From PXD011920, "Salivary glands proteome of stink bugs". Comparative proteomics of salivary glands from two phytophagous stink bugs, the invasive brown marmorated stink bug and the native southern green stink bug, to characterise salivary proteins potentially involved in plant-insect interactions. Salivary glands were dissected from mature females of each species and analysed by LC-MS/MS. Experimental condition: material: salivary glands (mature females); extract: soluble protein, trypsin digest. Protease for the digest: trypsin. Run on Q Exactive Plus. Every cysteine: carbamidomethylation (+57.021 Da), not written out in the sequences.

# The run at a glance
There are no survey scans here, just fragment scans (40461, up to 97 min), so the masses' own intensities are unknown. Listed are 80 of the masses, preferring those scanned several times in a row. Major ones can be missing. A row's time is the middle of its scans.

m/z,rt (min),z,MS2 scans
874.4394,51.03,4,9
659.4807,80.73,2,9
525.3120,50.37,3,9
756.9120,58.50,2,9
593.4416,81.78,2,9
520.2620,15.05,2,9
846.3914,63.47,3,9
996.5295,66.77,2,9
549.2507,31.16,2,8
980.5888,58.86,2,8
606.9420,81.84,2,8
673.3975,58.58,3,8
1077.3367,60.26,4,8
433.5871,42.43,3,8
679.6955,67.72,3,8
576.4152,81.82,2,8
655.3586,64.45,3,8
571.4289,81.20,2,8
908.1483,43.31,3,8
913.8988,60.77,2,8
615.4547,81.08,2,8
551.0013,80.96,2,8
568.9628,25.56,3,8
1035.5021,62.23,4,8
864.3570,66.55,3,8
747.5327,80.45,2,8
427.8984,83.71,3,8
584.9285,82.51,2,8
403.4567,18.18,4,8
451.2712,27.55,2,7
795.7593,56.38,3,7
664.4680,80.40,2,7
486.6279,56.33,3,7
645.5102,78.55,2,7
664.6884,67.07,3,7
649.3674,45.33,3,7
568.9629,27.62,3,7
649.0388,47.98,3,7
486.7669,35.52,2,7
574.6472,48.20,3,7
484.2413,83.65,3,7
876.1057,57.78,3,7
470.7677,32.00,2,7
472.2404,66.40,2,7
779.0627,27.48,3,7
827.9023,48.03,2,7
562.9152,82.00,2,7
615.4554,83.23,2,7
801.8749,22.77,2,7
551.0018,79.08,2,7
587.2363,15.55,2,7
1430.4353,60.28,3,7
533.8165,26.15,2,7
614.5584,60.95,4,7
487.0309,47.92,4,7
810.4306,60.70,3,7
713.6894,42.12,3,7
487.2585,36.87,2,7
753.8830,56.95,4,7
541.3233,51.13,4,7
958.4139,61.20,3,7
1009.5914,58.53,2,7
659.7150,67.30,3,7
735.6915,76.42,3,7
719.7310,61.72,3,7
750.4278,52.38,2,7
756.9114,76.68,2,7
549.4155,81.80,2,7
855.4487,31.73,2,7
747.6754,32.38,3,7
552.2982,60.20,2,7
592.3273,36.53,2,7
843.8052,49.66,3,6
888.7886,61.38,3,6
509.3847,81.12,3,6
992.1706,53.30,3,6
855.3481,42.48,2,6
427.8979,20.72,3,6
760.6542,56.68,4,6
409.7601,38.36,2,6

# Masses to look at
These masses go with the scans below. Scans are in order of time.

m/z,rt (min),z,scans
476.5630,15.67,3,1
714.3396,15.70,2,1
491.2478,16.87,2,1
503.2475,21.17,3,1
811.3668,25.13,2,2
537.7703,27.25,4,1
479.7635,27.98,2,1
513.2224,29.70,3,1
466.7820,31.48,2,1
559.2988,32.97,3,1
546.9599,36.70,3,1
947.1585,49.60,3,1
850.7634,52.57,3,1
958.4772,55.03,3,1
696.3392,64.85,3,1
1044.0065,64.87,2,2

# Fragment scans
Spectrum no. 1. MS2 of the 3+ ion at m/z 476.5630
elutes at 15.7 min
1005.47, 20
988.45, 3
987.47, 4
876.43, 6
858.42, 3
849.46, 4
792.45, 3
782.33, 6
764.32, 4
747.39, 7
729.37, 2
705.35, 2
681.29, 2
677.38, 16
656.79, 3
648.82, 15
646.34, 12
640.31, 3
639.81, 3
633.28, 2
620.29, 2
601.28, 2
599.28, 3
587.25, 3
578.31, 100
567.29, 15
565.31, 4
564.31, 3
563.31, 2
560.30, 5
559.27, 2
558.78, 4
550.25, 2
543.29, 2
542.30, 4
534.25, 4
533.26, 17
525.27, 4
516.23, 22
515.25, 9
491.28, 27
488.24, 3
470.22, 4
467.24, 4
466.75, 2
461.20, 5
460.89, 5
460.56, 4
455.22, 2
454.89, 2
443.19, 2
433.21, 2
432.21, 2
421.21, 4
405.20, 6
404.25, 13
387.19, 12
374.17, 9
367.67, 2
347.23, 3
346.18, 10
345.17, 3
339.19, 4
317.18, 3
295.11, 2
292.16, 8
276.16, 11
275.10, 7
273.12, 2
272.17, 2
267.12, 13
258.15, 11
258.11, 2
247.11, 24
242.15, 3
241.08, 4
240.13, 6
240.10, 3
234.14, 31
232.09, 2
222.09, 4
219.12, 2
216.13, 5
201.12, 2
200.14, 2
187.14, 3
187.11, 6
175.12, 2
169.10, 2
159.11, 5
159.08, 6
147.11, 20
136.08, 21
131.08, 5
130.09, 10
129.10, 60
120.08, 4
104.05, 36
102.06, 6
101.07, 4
First choice: MYKEETLQEEK
Estimated confidence: firm
Peak assignments:
147.11  y1
276.16  y2
405.20  y3
533.26  y4
646.34  y5
747.39  y6
876.43  y7
1005.47  y8
567.29  y9++
648.82  y10++
295.11  b2
681.29  b5
782.33  b6
129.10  y1-H2O
130.09  y1-NH3
258.15  y2-H2O
387.19  y3-H2O
515.25  y4-H2O
516.23  y4-NH3
729.37  y6-H2O
858.42  y7-H2O
987.47  y8-H2O
988.45  y8-NH3
558.78  y9-NH3++
639.81  y10-H2O++
764.32  b6-H2O
267.12  a2
421.21  int YKE
488.24  int KEET
550.25  int YKEE
101.07  Q immonium
102.06  E immonium
104.05  M immonium
136.08  Y immonium
640.31  y10-H2O++ isotope

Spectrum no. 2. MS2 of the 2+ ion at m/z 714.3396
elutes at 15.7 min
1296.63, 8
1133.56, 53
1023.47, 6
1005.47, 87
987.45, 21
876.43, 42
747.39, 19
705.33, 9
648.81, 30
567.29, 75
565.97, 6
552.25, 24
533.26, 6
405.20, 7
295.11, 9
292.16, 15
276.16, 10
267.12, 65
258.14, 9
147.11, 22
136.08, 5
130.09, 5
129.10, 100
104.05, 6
The same neutral mass as scan 1, in a different charge state and at about the same time. Shared peaks include that scan's y2, y3, y4, y6, y7, y8, y9++ and y10++.
First choice: MYKEETLQEEK
Estimated confidence: firm
Peak assignments:
147.11  y1
276.16  y2
405.20  y3
533.26  y4
747.39  y6
876.43  y7
1005.47  y8
1133.56  y9
567.29  y9++
1296.63  y10
648.81  y10++
295.11  b2
552.25  b4
1023.47  b8
129.10  y1-H2O
130.09  y1-NH3
258.14  y2-H2O
267.12  a2
705.33  parent-H2O++
292.16  int YK
104.05  M immonium
136.08  Y immonium

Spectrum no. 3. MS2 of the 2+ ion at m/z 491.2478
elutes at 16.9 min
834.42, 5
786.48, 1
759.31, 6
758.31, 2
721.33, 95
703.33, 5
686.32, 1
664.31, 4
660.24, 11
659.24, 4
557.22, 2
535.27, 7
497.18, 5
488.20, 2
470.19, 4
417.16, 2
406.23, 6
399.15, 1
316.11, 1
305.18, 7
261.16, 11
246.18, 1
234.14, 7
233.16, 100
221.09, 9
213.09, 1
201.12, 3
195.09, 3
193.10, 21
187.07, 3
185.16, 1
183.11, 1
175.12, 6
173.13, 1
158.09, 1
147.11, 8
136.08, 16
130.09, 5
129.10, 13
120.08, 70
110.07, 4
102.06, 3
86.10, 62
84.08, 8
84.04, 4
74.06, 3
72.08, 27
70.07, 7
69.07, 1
First choice: FIGEETASK
Estimated confidence: firm
Peak assignments:
147.11  y1
234.14  y2
305.18  y3
406.23  y4
535.27  y5
664.31  y6
721.33  y7
834.42  y8
261.16  b2
129.10  y1-H2O
130.09  y1-NH3
703.33  y7-H2O
233.16  a2
187.07  int GE
316.11  int GEE
417.16  int GEET
74.06  T immonium
84.04  E-H2O immonium
84.08  K-NH3 immonium
86.10  L/I immonium
102.06  E immonium
120.08  F immonium

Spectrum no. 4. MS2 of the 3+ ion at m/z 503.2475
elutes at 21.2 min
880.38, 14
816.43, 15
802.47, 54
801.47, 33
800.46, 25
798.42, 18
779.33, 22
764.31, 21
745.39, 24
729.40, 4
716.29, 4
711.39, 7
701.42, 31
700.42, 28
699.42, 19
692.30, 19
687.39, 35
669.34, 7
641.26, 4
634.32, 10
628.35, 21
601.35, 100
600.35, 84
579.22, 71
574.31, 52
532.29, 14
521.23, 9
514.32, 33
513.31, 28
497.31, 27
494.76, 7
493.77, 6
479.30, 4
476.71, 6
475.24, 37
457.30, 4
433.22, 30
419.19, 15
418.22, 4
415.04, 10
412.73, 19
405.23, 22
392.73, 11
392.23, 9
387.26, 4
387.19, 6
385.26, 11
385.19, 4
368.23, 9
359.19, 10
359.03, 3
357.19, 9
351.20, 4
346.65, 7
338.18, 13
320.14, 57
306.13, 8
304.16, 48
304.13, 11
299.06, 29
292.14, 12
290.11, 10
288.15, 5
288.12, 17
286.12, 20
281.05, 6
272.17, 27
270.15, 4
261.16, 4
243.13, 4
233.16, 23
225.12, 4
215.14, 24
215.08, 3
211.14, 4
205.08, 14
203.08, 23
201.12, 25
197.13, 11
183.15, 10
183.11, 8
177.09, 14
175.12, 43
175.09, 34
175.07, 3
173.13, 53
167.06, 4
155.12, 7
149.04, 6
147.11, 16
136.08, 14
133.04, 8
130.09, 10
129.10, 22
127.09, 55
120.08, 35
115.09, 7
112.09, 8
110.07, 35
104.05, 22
First choice: KPATVMTSICDER
Estimated confidence: firm
Peak assignments:
175.12  y1
304.16  y2
419.19  y3
579.22  y4
290.11  y4++
692.30  y5
346.65  y5++
779.33  y6
880.38  y7
497.31  b5
628.35  b6
729.40  b7
816.43  b8
479.30  b5-H2O
711.39  b7-H2O
798.42  b8-H2O
104.05  M immonium
112.09  R-NH3 immonium
133.04  C(cam) immonium

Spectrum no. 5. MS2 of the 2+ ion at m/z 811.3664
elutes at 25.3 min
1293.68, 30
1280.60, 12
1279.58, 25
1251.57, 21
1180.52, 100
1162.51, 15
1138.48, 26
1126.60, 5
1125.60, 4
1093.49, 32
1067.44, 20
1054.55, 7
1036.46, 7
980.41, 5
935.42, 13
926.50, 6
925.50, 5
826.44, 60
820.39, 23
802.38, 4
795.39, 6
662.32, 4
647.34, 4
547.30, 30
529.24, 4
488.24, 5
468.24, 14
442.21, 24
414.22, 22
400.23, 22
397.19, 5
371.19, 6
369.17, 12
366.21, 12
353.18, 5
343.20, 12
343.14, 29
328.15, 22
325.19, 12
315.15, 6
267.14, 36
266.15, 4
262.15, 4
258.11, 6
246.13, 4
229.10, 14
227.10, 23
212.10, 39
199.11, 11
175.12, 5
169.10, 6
First choice: GGPMVSGTDGTDFPQR
Estimated confidence: firm
Peak assignments:
175.12  y1
400.23  y3
547.30  y4
662.32  y5
820.39  y7
935.42  y8
1036.46  y9
1093.49  y10
1180.52  y11
1279.58  y12
212.10  b3
343.14  b4
442.21  b5
529.24  b6
1162.51  y11-H2O
315.15  a4
414.22  a5
229.10  int PM

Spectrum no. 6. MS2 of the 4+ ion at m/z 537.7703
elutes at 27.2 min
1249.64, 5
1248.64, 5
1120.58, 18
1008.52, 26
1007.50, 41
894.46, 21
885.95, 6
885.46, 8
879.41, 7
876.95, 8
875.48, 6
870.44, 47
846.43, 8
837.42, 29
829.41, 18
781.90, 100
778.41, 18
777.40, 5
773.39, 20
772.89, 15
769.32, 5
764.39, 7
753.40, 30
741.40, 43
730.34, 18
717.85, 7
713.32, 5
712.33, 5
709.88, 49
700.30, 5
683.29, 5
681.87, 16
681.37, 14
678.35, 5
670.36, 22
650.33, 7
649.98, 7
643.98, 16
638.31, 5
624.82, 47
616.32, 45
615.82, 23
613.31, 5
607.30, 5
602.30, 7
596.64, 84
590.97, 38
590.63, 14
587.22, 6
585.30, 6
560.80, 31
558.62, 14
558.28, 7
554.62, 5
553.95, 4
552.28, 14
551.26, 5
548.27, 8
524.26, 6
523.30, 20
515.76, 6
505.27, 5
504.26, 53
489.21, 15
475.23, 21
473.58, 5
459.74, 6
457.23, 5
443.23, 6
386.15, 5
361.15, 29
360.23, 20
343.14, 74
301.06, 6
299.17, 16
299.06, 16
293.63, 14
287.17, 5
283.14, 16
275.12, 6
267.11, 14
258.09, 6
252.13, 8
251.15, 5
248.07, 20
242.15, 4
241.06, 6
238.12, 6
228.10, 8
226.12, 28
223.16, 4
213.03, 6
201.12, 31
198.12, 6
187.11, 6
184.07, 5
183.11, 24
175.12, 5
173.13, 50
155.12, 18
First choice: none found

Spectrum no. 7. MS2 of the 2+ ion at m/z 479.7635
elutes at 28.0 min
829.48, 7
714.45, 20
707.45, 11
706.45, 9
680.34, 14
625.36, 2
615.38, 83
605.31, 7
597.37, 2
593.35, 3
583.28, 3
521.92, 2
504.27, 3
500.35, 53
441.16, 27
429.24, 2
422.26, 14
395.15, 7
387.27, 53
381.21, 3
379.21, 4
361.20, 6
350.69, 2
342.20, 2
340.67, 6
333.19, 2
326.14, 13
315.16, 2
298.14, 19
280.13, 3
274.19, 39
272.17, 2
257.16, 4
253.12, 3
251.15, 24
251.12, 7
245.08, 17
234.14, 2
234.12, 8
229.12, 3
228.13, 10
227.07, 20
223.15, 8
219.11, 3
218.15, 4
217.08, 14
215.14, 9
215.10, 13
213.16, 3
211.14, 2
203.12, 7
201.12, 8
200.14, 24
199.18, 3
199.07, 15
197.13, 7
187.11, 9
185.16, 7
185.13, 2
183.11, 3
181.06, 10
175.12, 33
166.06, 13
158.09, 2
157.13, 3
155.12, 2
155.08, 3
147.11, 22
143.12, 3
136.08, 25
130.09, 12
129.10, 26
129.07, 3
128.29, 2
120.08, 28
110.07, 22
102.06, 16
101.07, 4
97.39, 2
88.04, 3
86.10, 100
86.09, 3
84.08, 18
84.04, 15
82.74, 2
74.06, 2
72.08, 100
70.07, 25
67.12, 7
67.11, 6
First choice: EDVDLIVR
Estimated confidence: firm
Peak assignments:
175.12  y1
274.19  y2
387.27  y3
500.35  y4
615.38  y5
714.45  y6
829.48  y7
245.08  b2
158.09  y1-NH3
257.16  y2-NH3
597.37  y5-H2O
227.07  b2-H2O
326.14  b3-H2O
441.16  b4-H2O
102.06  a1
217.08  a2
185.16  int IV-CO
187.11  int DV-CO
201.12  int DL-CO
213.16  int IV
215.10  int DV
229.12  int DL
342.20  int DLI
72.08  V immonium
84.04  E-H2O immonium
86.10  L/I immonium
88.04  D immonium

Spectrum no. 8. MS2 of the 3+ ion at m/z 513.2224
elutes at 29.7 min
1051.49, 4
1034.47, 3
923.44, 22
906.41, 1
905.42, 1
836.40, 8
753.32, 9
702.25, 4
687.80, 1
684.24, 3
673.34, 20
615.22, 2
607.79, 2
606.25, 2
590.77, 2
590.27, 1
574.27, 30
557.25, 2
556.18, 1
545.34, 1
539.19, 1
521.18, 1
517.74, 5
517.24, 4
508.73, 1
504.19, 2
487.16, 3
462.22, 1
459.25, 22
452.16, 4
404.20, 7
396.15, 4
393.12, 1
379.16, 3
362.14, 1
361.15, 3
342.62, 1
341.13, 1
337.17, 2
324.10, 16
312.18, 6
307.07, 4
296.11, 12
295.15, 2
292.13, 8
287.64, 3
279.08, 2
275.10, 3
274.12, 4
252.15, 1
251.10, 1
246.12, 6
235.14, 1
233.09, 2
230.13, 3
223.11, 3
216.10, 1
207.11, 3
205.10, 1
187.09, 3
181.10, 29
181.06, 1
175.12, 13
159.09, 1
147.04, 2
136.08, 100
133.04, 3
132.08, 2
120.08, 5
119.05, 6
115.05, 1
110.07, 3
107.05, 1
First choice: YCYQSYVDFHR
Estimated confidence: firm
Peak assignments:
175.12  y1
312.18  y2
459.25  y3
230.13  y3++
574.27  y4
287.64  y4++
673.34  y5
337.17  y5++
836.40  y6
923.44  y7
462.22  y7++
1051.49  y8
607.79  y9++
687.80  y10++
324.10  b2
487.16  b3
615.22  b4
702.25  b5
295.15  y2-NH3
557.25  y4-NH3
905.42  y7-H2O
906.41  y7-NH3
1034.47  y8-NH3
517.24  y8-H2O++
517.74  y8-NH3++
684.24  b5-H2O
296.11  a2
216.10  int QS
223.11  int SY-CO
233.09  int SY-H2O
251.10  int SY
292.13  int YQ
361.15  int YQS-H2O
379.16  int YQS
452.16  int CYQ
539.19  int CYQS
110.07  H immonium
120.08  F immonium
133.04  C(cam) immonium
136.08  Y immonium

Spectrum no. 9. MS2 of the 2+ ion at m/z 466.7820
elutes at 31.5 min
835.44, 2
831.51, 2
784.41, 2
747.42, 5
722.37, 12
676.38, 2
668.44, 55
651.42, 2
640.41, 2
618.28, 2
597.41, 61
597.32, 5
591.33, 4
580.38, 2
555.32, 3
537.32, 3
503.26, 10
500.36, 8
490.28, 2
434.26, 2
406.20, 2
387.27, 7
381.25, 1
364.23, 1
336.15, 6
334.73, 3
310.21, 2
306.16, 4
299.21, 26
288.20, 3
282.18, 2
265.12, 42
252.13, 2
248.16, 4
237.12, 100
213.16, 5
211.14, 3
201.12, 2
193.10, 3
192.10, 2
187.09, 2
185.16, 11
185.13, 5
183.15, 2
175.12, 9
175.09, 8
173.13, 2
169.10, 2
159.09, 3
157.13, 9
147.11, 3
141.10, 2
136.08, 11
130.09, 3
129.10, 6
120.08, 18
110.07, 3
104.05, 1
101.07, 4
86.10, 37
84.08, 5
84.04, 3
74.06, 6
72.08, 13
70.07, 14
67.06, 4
First choice: TYAPLVLR
Estimated confidence: firm
Peak assignments:
175.12  y1
288.20  y2
387.27  y3
500.36  y4
597.41  y5
299.21  y5++
668.44  y6
334.73  y6++
831.51  y7
265.12  b2
336.15  b3
580.38  y5-NH3
651.42  y6-NH3
74.06  a1
237.12  a2
141.10  int AP-CO
169.10  int AP
183.15  int PL-CO
185.16  int LV-CO
211.14  int PL
213.16  int LV
282.18  int APL
310.21  int PLV
381.25  int APLV
70.07  P immonium
72.08  V immonium
86.10  L/I immonium
136.08  Y immonium

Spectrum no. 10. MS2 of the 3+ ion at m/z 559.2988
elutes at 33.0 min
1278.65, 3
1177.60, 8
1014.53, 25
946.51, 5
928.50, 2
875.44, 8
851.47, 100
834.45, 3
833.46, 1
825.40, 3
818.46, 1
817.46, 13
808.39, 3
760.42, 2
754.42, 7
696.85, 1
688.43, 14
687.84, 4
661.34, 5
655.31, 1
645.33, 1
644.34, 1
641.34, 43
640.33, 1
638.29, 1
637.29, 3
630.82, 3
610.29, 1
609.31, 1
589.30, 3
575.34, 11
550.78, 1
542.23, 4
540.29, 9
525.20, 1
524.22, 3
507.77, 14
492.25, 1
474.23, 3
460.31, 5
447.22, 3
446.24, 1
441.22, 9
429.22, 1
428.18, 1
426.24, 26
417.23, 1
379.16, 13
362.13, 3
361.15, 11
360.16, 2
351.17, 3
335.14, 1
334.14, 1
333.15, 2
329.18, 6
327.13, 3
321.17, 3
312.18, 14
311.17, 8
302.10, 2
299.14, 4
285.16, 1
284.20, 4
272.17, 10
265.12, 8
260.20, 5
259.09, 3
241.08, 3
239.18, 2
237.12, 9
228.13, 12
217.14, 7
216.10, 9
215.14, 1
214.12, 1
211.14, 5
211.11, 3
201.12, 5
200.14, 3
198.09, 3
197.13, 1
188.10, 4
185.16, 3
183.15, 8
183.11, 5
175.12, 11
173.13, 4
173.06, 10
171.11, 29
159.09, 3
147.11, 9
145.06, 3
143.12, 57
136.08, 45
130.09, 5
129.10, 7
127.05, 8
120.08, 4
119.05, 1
First choice: AVINTYYPITVEHR
Estimated confidence: firm
Peak assignments:
175.12  y1
312.18  y2
441.22  y3
540.29  y4
641.34  y5
321.17  y5++
754.42  y6
851.47  y7
426.24  y7++
1014.53  y8
507.77  y8++
1177.60  y9
589.30  y9++
1278.65  y10
696.85  y11++
171.11  b2
284.20  b3
833.46  y7-H2O
834.45  y7-NH3
417.23  y7-H2O++
630.82  y10-H2O++
687.84  y11-H2O++
644.34  b6-H2O
645.33  b6-NH3
808.39  b7-NH3
143.12  a2
173.13  int TV-CO
183.11  int TV-H2O
183.15  int PI-CO
188.10  int NT-CO
197.13  int IT-H2O
198.09  int NT-H2O
200.14  int IN-CO
201.12  int TV
211.14  int PI
215.14  int IT
216.10  int NT
228.13  int IN
237.12  int TY-CO
265.12  int TY
299.14  int YY-CO
311.17  int INT-H2O
327.13  int YY
329.18  int INT
361.15  int NTY-H2O
379.16  int NTY
428.18  int TYY
492.25  int INTY
542.23  int NTYY
136.08  Y immonium
Likely interfering peptide: GDEELDSLIK, charge 2, m/z 559.78; its peaks: y1 147.11, b2 173.06, y2 260.20, b3 302.10, y4 460.31, y5 575.34, y6 688.43, y7 817.46, y8 946.51

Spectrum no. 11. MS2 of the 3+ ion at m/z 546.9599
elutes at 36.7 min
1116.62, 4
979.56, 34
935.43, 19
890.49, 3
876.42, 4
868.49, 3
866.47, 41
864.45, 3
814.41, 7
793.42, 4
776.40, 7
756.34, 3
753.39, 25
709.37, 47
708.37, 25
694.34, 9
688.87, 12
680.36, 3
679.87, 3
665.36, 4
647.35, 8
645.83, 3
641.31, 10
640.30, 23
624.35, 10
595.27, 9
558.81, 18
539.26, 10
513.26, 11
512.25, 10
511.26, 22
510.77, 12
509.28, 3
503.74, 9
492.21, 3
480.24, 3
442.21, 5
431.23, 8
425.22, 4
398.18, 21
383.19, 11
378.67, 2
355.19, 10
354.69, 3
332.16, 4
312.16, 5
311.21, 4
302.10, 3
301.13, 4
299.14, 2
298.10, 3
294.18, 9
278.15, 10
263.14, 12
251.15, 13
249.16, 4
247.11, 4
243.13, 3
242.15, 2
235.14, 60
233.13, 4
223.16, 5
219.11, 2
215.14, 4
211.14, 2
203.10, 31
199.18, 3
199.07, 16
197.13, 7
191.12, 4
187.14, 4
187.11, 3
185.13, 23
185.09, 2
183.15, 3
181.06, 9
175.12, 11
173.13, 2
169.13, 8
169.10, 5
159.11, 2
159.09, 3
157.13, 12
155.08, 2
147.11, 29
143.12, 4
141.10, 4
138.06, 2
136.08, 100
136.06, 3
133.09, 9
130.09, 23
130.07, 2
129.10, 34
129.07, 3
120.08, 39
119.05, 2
First choice: VYPYHLLITSNYR
Estimated confidence: firm
Peak assignments:
175.12  y1
539.26  y4
640.30  y5
753.39  y6
866.47  y7
979.56  y8
1116.62  y9
558.81  y9++
688.87  y11++
263.14  b2
425.22  y7-NH3++
679.87  y11-H2O++
680.36  y11-NH3++
235.14  a2
398.18  int PYH
511.26  int PYHL
624.35  int PYHLL
136.08  Y immonium

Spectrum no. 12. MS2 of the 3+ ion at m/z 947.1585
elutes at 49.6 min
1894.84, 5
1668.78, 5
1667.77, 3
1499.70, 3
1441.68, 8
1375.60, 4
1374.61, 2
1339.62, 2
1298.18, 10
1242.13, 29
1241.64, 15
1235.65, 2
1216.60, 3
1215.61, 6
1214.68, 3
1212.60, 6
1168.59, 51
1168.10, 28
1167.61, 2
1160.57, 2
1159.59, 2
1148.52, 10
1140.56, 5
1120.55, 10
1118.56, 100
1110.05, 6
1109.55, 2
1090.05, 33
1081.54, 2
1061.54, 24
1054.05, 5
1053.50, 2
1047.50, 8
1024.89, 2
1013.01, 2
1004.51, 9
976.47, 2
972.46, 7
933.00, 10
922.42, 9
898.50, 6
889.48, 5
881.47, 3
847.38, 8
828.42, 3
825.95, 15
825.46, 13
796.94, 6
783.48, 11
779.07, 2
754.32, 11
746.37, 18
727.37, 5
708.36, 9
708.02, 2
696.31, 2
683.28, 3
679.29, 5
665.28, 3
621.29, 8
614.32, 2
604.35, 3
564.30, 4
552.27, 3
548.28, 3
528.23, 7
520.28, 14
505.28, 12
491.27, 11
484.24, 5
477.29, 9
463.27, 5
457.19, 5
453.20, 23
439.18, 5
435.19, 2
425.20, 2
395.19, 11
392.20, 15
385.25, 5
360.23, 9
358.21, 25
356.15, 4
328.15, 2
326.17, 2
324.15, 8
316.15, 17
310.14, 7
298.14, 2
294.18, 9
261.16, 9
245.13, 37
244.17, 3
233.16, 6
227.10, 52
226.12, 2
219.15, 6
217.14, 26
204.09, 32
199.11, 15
First choice: IMLFVGGPCSQGPGLVVNDDLREPIR
Estimated confidence: firm
Peak assignments:
385.25  y3
783.48  y6
898.50  y7
564.30  y9++
796.94  y14++
825.46  y15++
889.48  y16++
933.00  y17++
1013.01  y18++
1061.54  y19++
1090.05  y20++
1118.56  y21++
1168.10  y22++
1241.64  y23++
1298.18  y24++
245.13  b2
358.21  b3
505.28  b4
604.35  b5
881.47  y7-NH3
1109.55  y9-H2O
1004.51  y18-NH3++
1081.54  y20-NH3++
1110.05  y21-NH3++
1159.59  y22-NH3++
217.14  a2
477.29  a4
199.11  int EP-CO
227.10  int EP
233.16  int LF-CO
261.16  int LF
360.23  int LFV
392.20  int MLF
491.27  int MLFV
1168.59  y22++ isotope

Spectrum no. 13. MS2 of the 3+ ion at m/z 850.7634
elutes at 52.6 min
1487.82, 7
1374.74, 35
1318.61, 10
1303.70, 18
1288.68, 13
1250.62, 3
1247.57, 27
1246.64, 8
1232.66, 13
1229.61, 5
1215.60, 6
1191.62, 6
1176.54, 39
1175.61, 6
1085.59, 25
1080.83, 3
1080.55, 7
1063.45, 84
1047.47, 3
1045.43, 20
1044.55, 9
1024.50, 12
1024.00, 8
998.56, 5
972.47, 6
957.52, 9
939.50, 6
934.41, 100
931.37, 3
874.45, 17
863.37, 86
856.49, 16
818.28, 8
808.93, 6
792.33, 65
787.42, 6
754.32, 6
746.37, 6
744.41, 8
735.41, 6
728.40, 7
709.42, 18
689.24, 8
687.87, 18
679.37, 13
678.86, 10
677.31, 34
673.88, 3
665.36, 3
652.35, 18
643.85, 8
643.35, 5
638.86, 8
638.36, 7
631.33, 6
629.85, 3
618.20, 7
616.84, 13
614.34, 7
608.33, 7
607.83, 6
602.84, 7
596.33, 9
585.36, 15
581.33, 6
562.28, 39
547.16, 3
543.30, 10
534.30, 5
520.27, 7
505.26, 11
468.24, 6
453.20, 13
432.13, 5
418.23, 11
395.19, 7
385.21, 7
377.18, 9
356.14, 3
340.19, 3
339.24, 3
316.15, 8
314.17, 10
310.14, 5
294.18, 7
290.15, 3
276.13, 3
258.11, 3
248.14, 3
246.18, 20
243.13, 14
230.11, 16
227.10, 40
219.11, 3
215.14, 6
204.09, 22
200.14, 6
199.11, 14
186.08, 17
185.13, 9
First choice: KPLEQIFTQFAALEAADDGSGDVK
Estimated confidence: firm
Peak assignments:
246.18  y2
418.23  y4
505.26  y5
562.28  y6
677.31  y7
792.33  y8
863.37  y9
934.41  y10
1063.45  y11
1176.54  y12
1247.57  y13
1318.61  y14
339.24  b3
596.33  b5
709.42  b6
856.49  b7
1085.59  b9
543.30  b9++
1232.66  b10
616.84  b10++
1303.70  b11
652.35  b11++
1374.74  b12
687.87  b12++
1487.82  b13
744.41  b13++
808.93  b14++
1045.43  y11-H2O
534.30  b9-H2O++
607.83  b10-H2O++
643.35  b11-H2O++
643.85  b11-NH3++
678.86  b12-H2O++
735.41  b13-H2O++
185.13  int AL
215.14  int LE-CO
219.11  int FA
230.11  int TQ
243.13  int LE
258.11  int EQ
290.15  int FAA
314.17  int ALE
340.19  int PLE
377.18  int FTQ
385.21  int AALE
468.24  int PLEQ
581.33  int PLEQI
728.40  int PLEQIF
608.33  b10-H2O++ isotope
Likely interfering peptide: QFISVASSIDESPFGISSDPEVLK, charge 3, m/z 851.43; its peaks: b2 276.13, y5 585.36, y8 874.45, y10 1044.55, y11 1191.62

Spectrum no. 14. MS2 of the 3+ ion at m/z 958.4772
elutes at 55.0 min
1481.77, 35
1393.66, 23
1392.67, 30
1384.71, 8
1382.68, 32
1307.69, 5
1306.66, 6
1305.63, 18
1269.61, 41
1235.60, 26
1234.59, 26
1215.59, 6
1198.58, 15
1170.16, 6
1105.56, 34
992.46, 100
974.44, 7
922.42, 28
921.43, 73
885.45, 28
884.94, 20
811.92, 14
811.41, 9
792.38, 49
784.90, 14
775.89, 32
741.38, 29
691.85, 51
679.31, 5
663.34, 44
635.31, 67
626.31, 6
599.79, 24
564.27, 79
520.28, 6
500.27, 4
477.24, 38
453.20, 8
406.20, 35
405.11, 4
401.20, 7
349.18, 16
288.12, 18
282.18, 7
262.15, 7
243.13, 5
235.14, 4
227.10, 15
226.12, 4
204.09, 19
First choice: PIASLDHFTSEALVSAELAEEVSAGSSR
Estimated confidence: firm
Peak assignments:
262.15  y2
349.18  y3
406.20  y4
477.24  y5
564.27  y6
663.34  y7
792.38  y8
921.43  y9
992.46  y10
1105.56  y11
1234.59  y12
1305.63  y13
1392.67  y14
282.18  b3
1198.58  b11
599.79  b11++
1269.61  b12
635.31  b12++
691.85  b13++
1481.77  b14
741.38  b14++
784.90  b15++
884.94  b17++
626.31  b12-H2O++
775.89  b15-H2O++
811.41  b16-H2O++
243.13  int EL
288.12  int SEA
401.20  int SEAL
811.92  b16-H2O++ isotope
885.45  b17++ isotope
1235.60  y12 isotope

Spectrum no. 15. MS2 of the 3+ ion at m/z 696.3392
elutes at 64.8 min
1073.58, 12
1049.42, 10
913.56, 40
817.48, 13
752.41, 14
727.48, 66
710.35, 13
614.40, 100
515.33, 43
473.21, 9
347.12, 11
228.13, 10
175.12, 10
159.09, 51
First choice: LNMNPDEAECWIVNLIR
Estimated confidence: firm
Peak assignments:
175.12  y1
515.33  y4
614.40  y5
727.48  y6
913.56  y7
1073.58  y8
228.13  b2
473.21  b4
347.12  int CW
159.09  W immonium

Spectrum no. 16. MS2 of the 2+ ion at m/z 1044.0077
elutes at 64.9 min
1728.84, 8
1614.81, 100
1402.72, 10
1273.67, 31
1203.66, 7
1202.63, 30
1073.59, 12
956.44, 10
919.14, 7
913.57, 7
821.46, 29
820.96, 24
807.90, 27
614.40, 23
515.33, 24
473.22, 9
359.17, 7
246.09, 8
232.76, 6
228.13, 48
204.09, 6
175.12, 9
The same neutral mass as scan 15, in a different charge state and at about the same time. Recurring here: scan 15's b2, b4, y1, y4, y5, y7 and y8.
First choice: LNMNPDEAECWIVNLIR
Estimated confidence: firm
Peak assignments:
175.12  y1
515.33  y4
614.40  y5
913.57  y7
1073.59  y8
1202.63  y9
1273.67  y10
1402.72  y11
1614.81  y13
807.90  y13++
1728.84  y14
228.13  b2
359.17  b3
473.22  b4
246.09  int NM

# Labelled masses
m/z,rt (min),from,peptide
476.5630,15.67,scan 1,MYKEETLQEEK
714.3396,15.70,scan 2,MYKEETLQEEK
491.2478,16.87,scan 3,FIGEETASK
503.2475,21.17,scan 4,KPATVMTSICDER
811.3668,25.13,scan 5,GGPMVSGTDGTDFPQR
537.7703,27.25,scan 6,unlabelled
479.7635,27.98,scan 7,EDVDLIVR
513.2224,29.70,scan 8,YCYQSYVDFHR
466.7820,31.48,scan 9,TYAPLVLR
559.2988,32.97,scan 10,AVINTYYPITVEHR
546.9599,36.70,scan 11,VYPYHLLITSNYR
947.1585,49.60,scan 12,IMLFVGGPCSQGPGLVVNDDLREPIR
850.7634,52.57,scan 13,KPLEQIFTQFAALEAADDGSGDVK
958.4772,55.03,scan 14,PIASLDHFTSEALVSAELAEEVSAGSSR
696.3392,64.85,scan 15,LNMNPDEAECWIVNLIR
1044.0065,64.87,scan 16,LNMNPDEAECWIVNLIR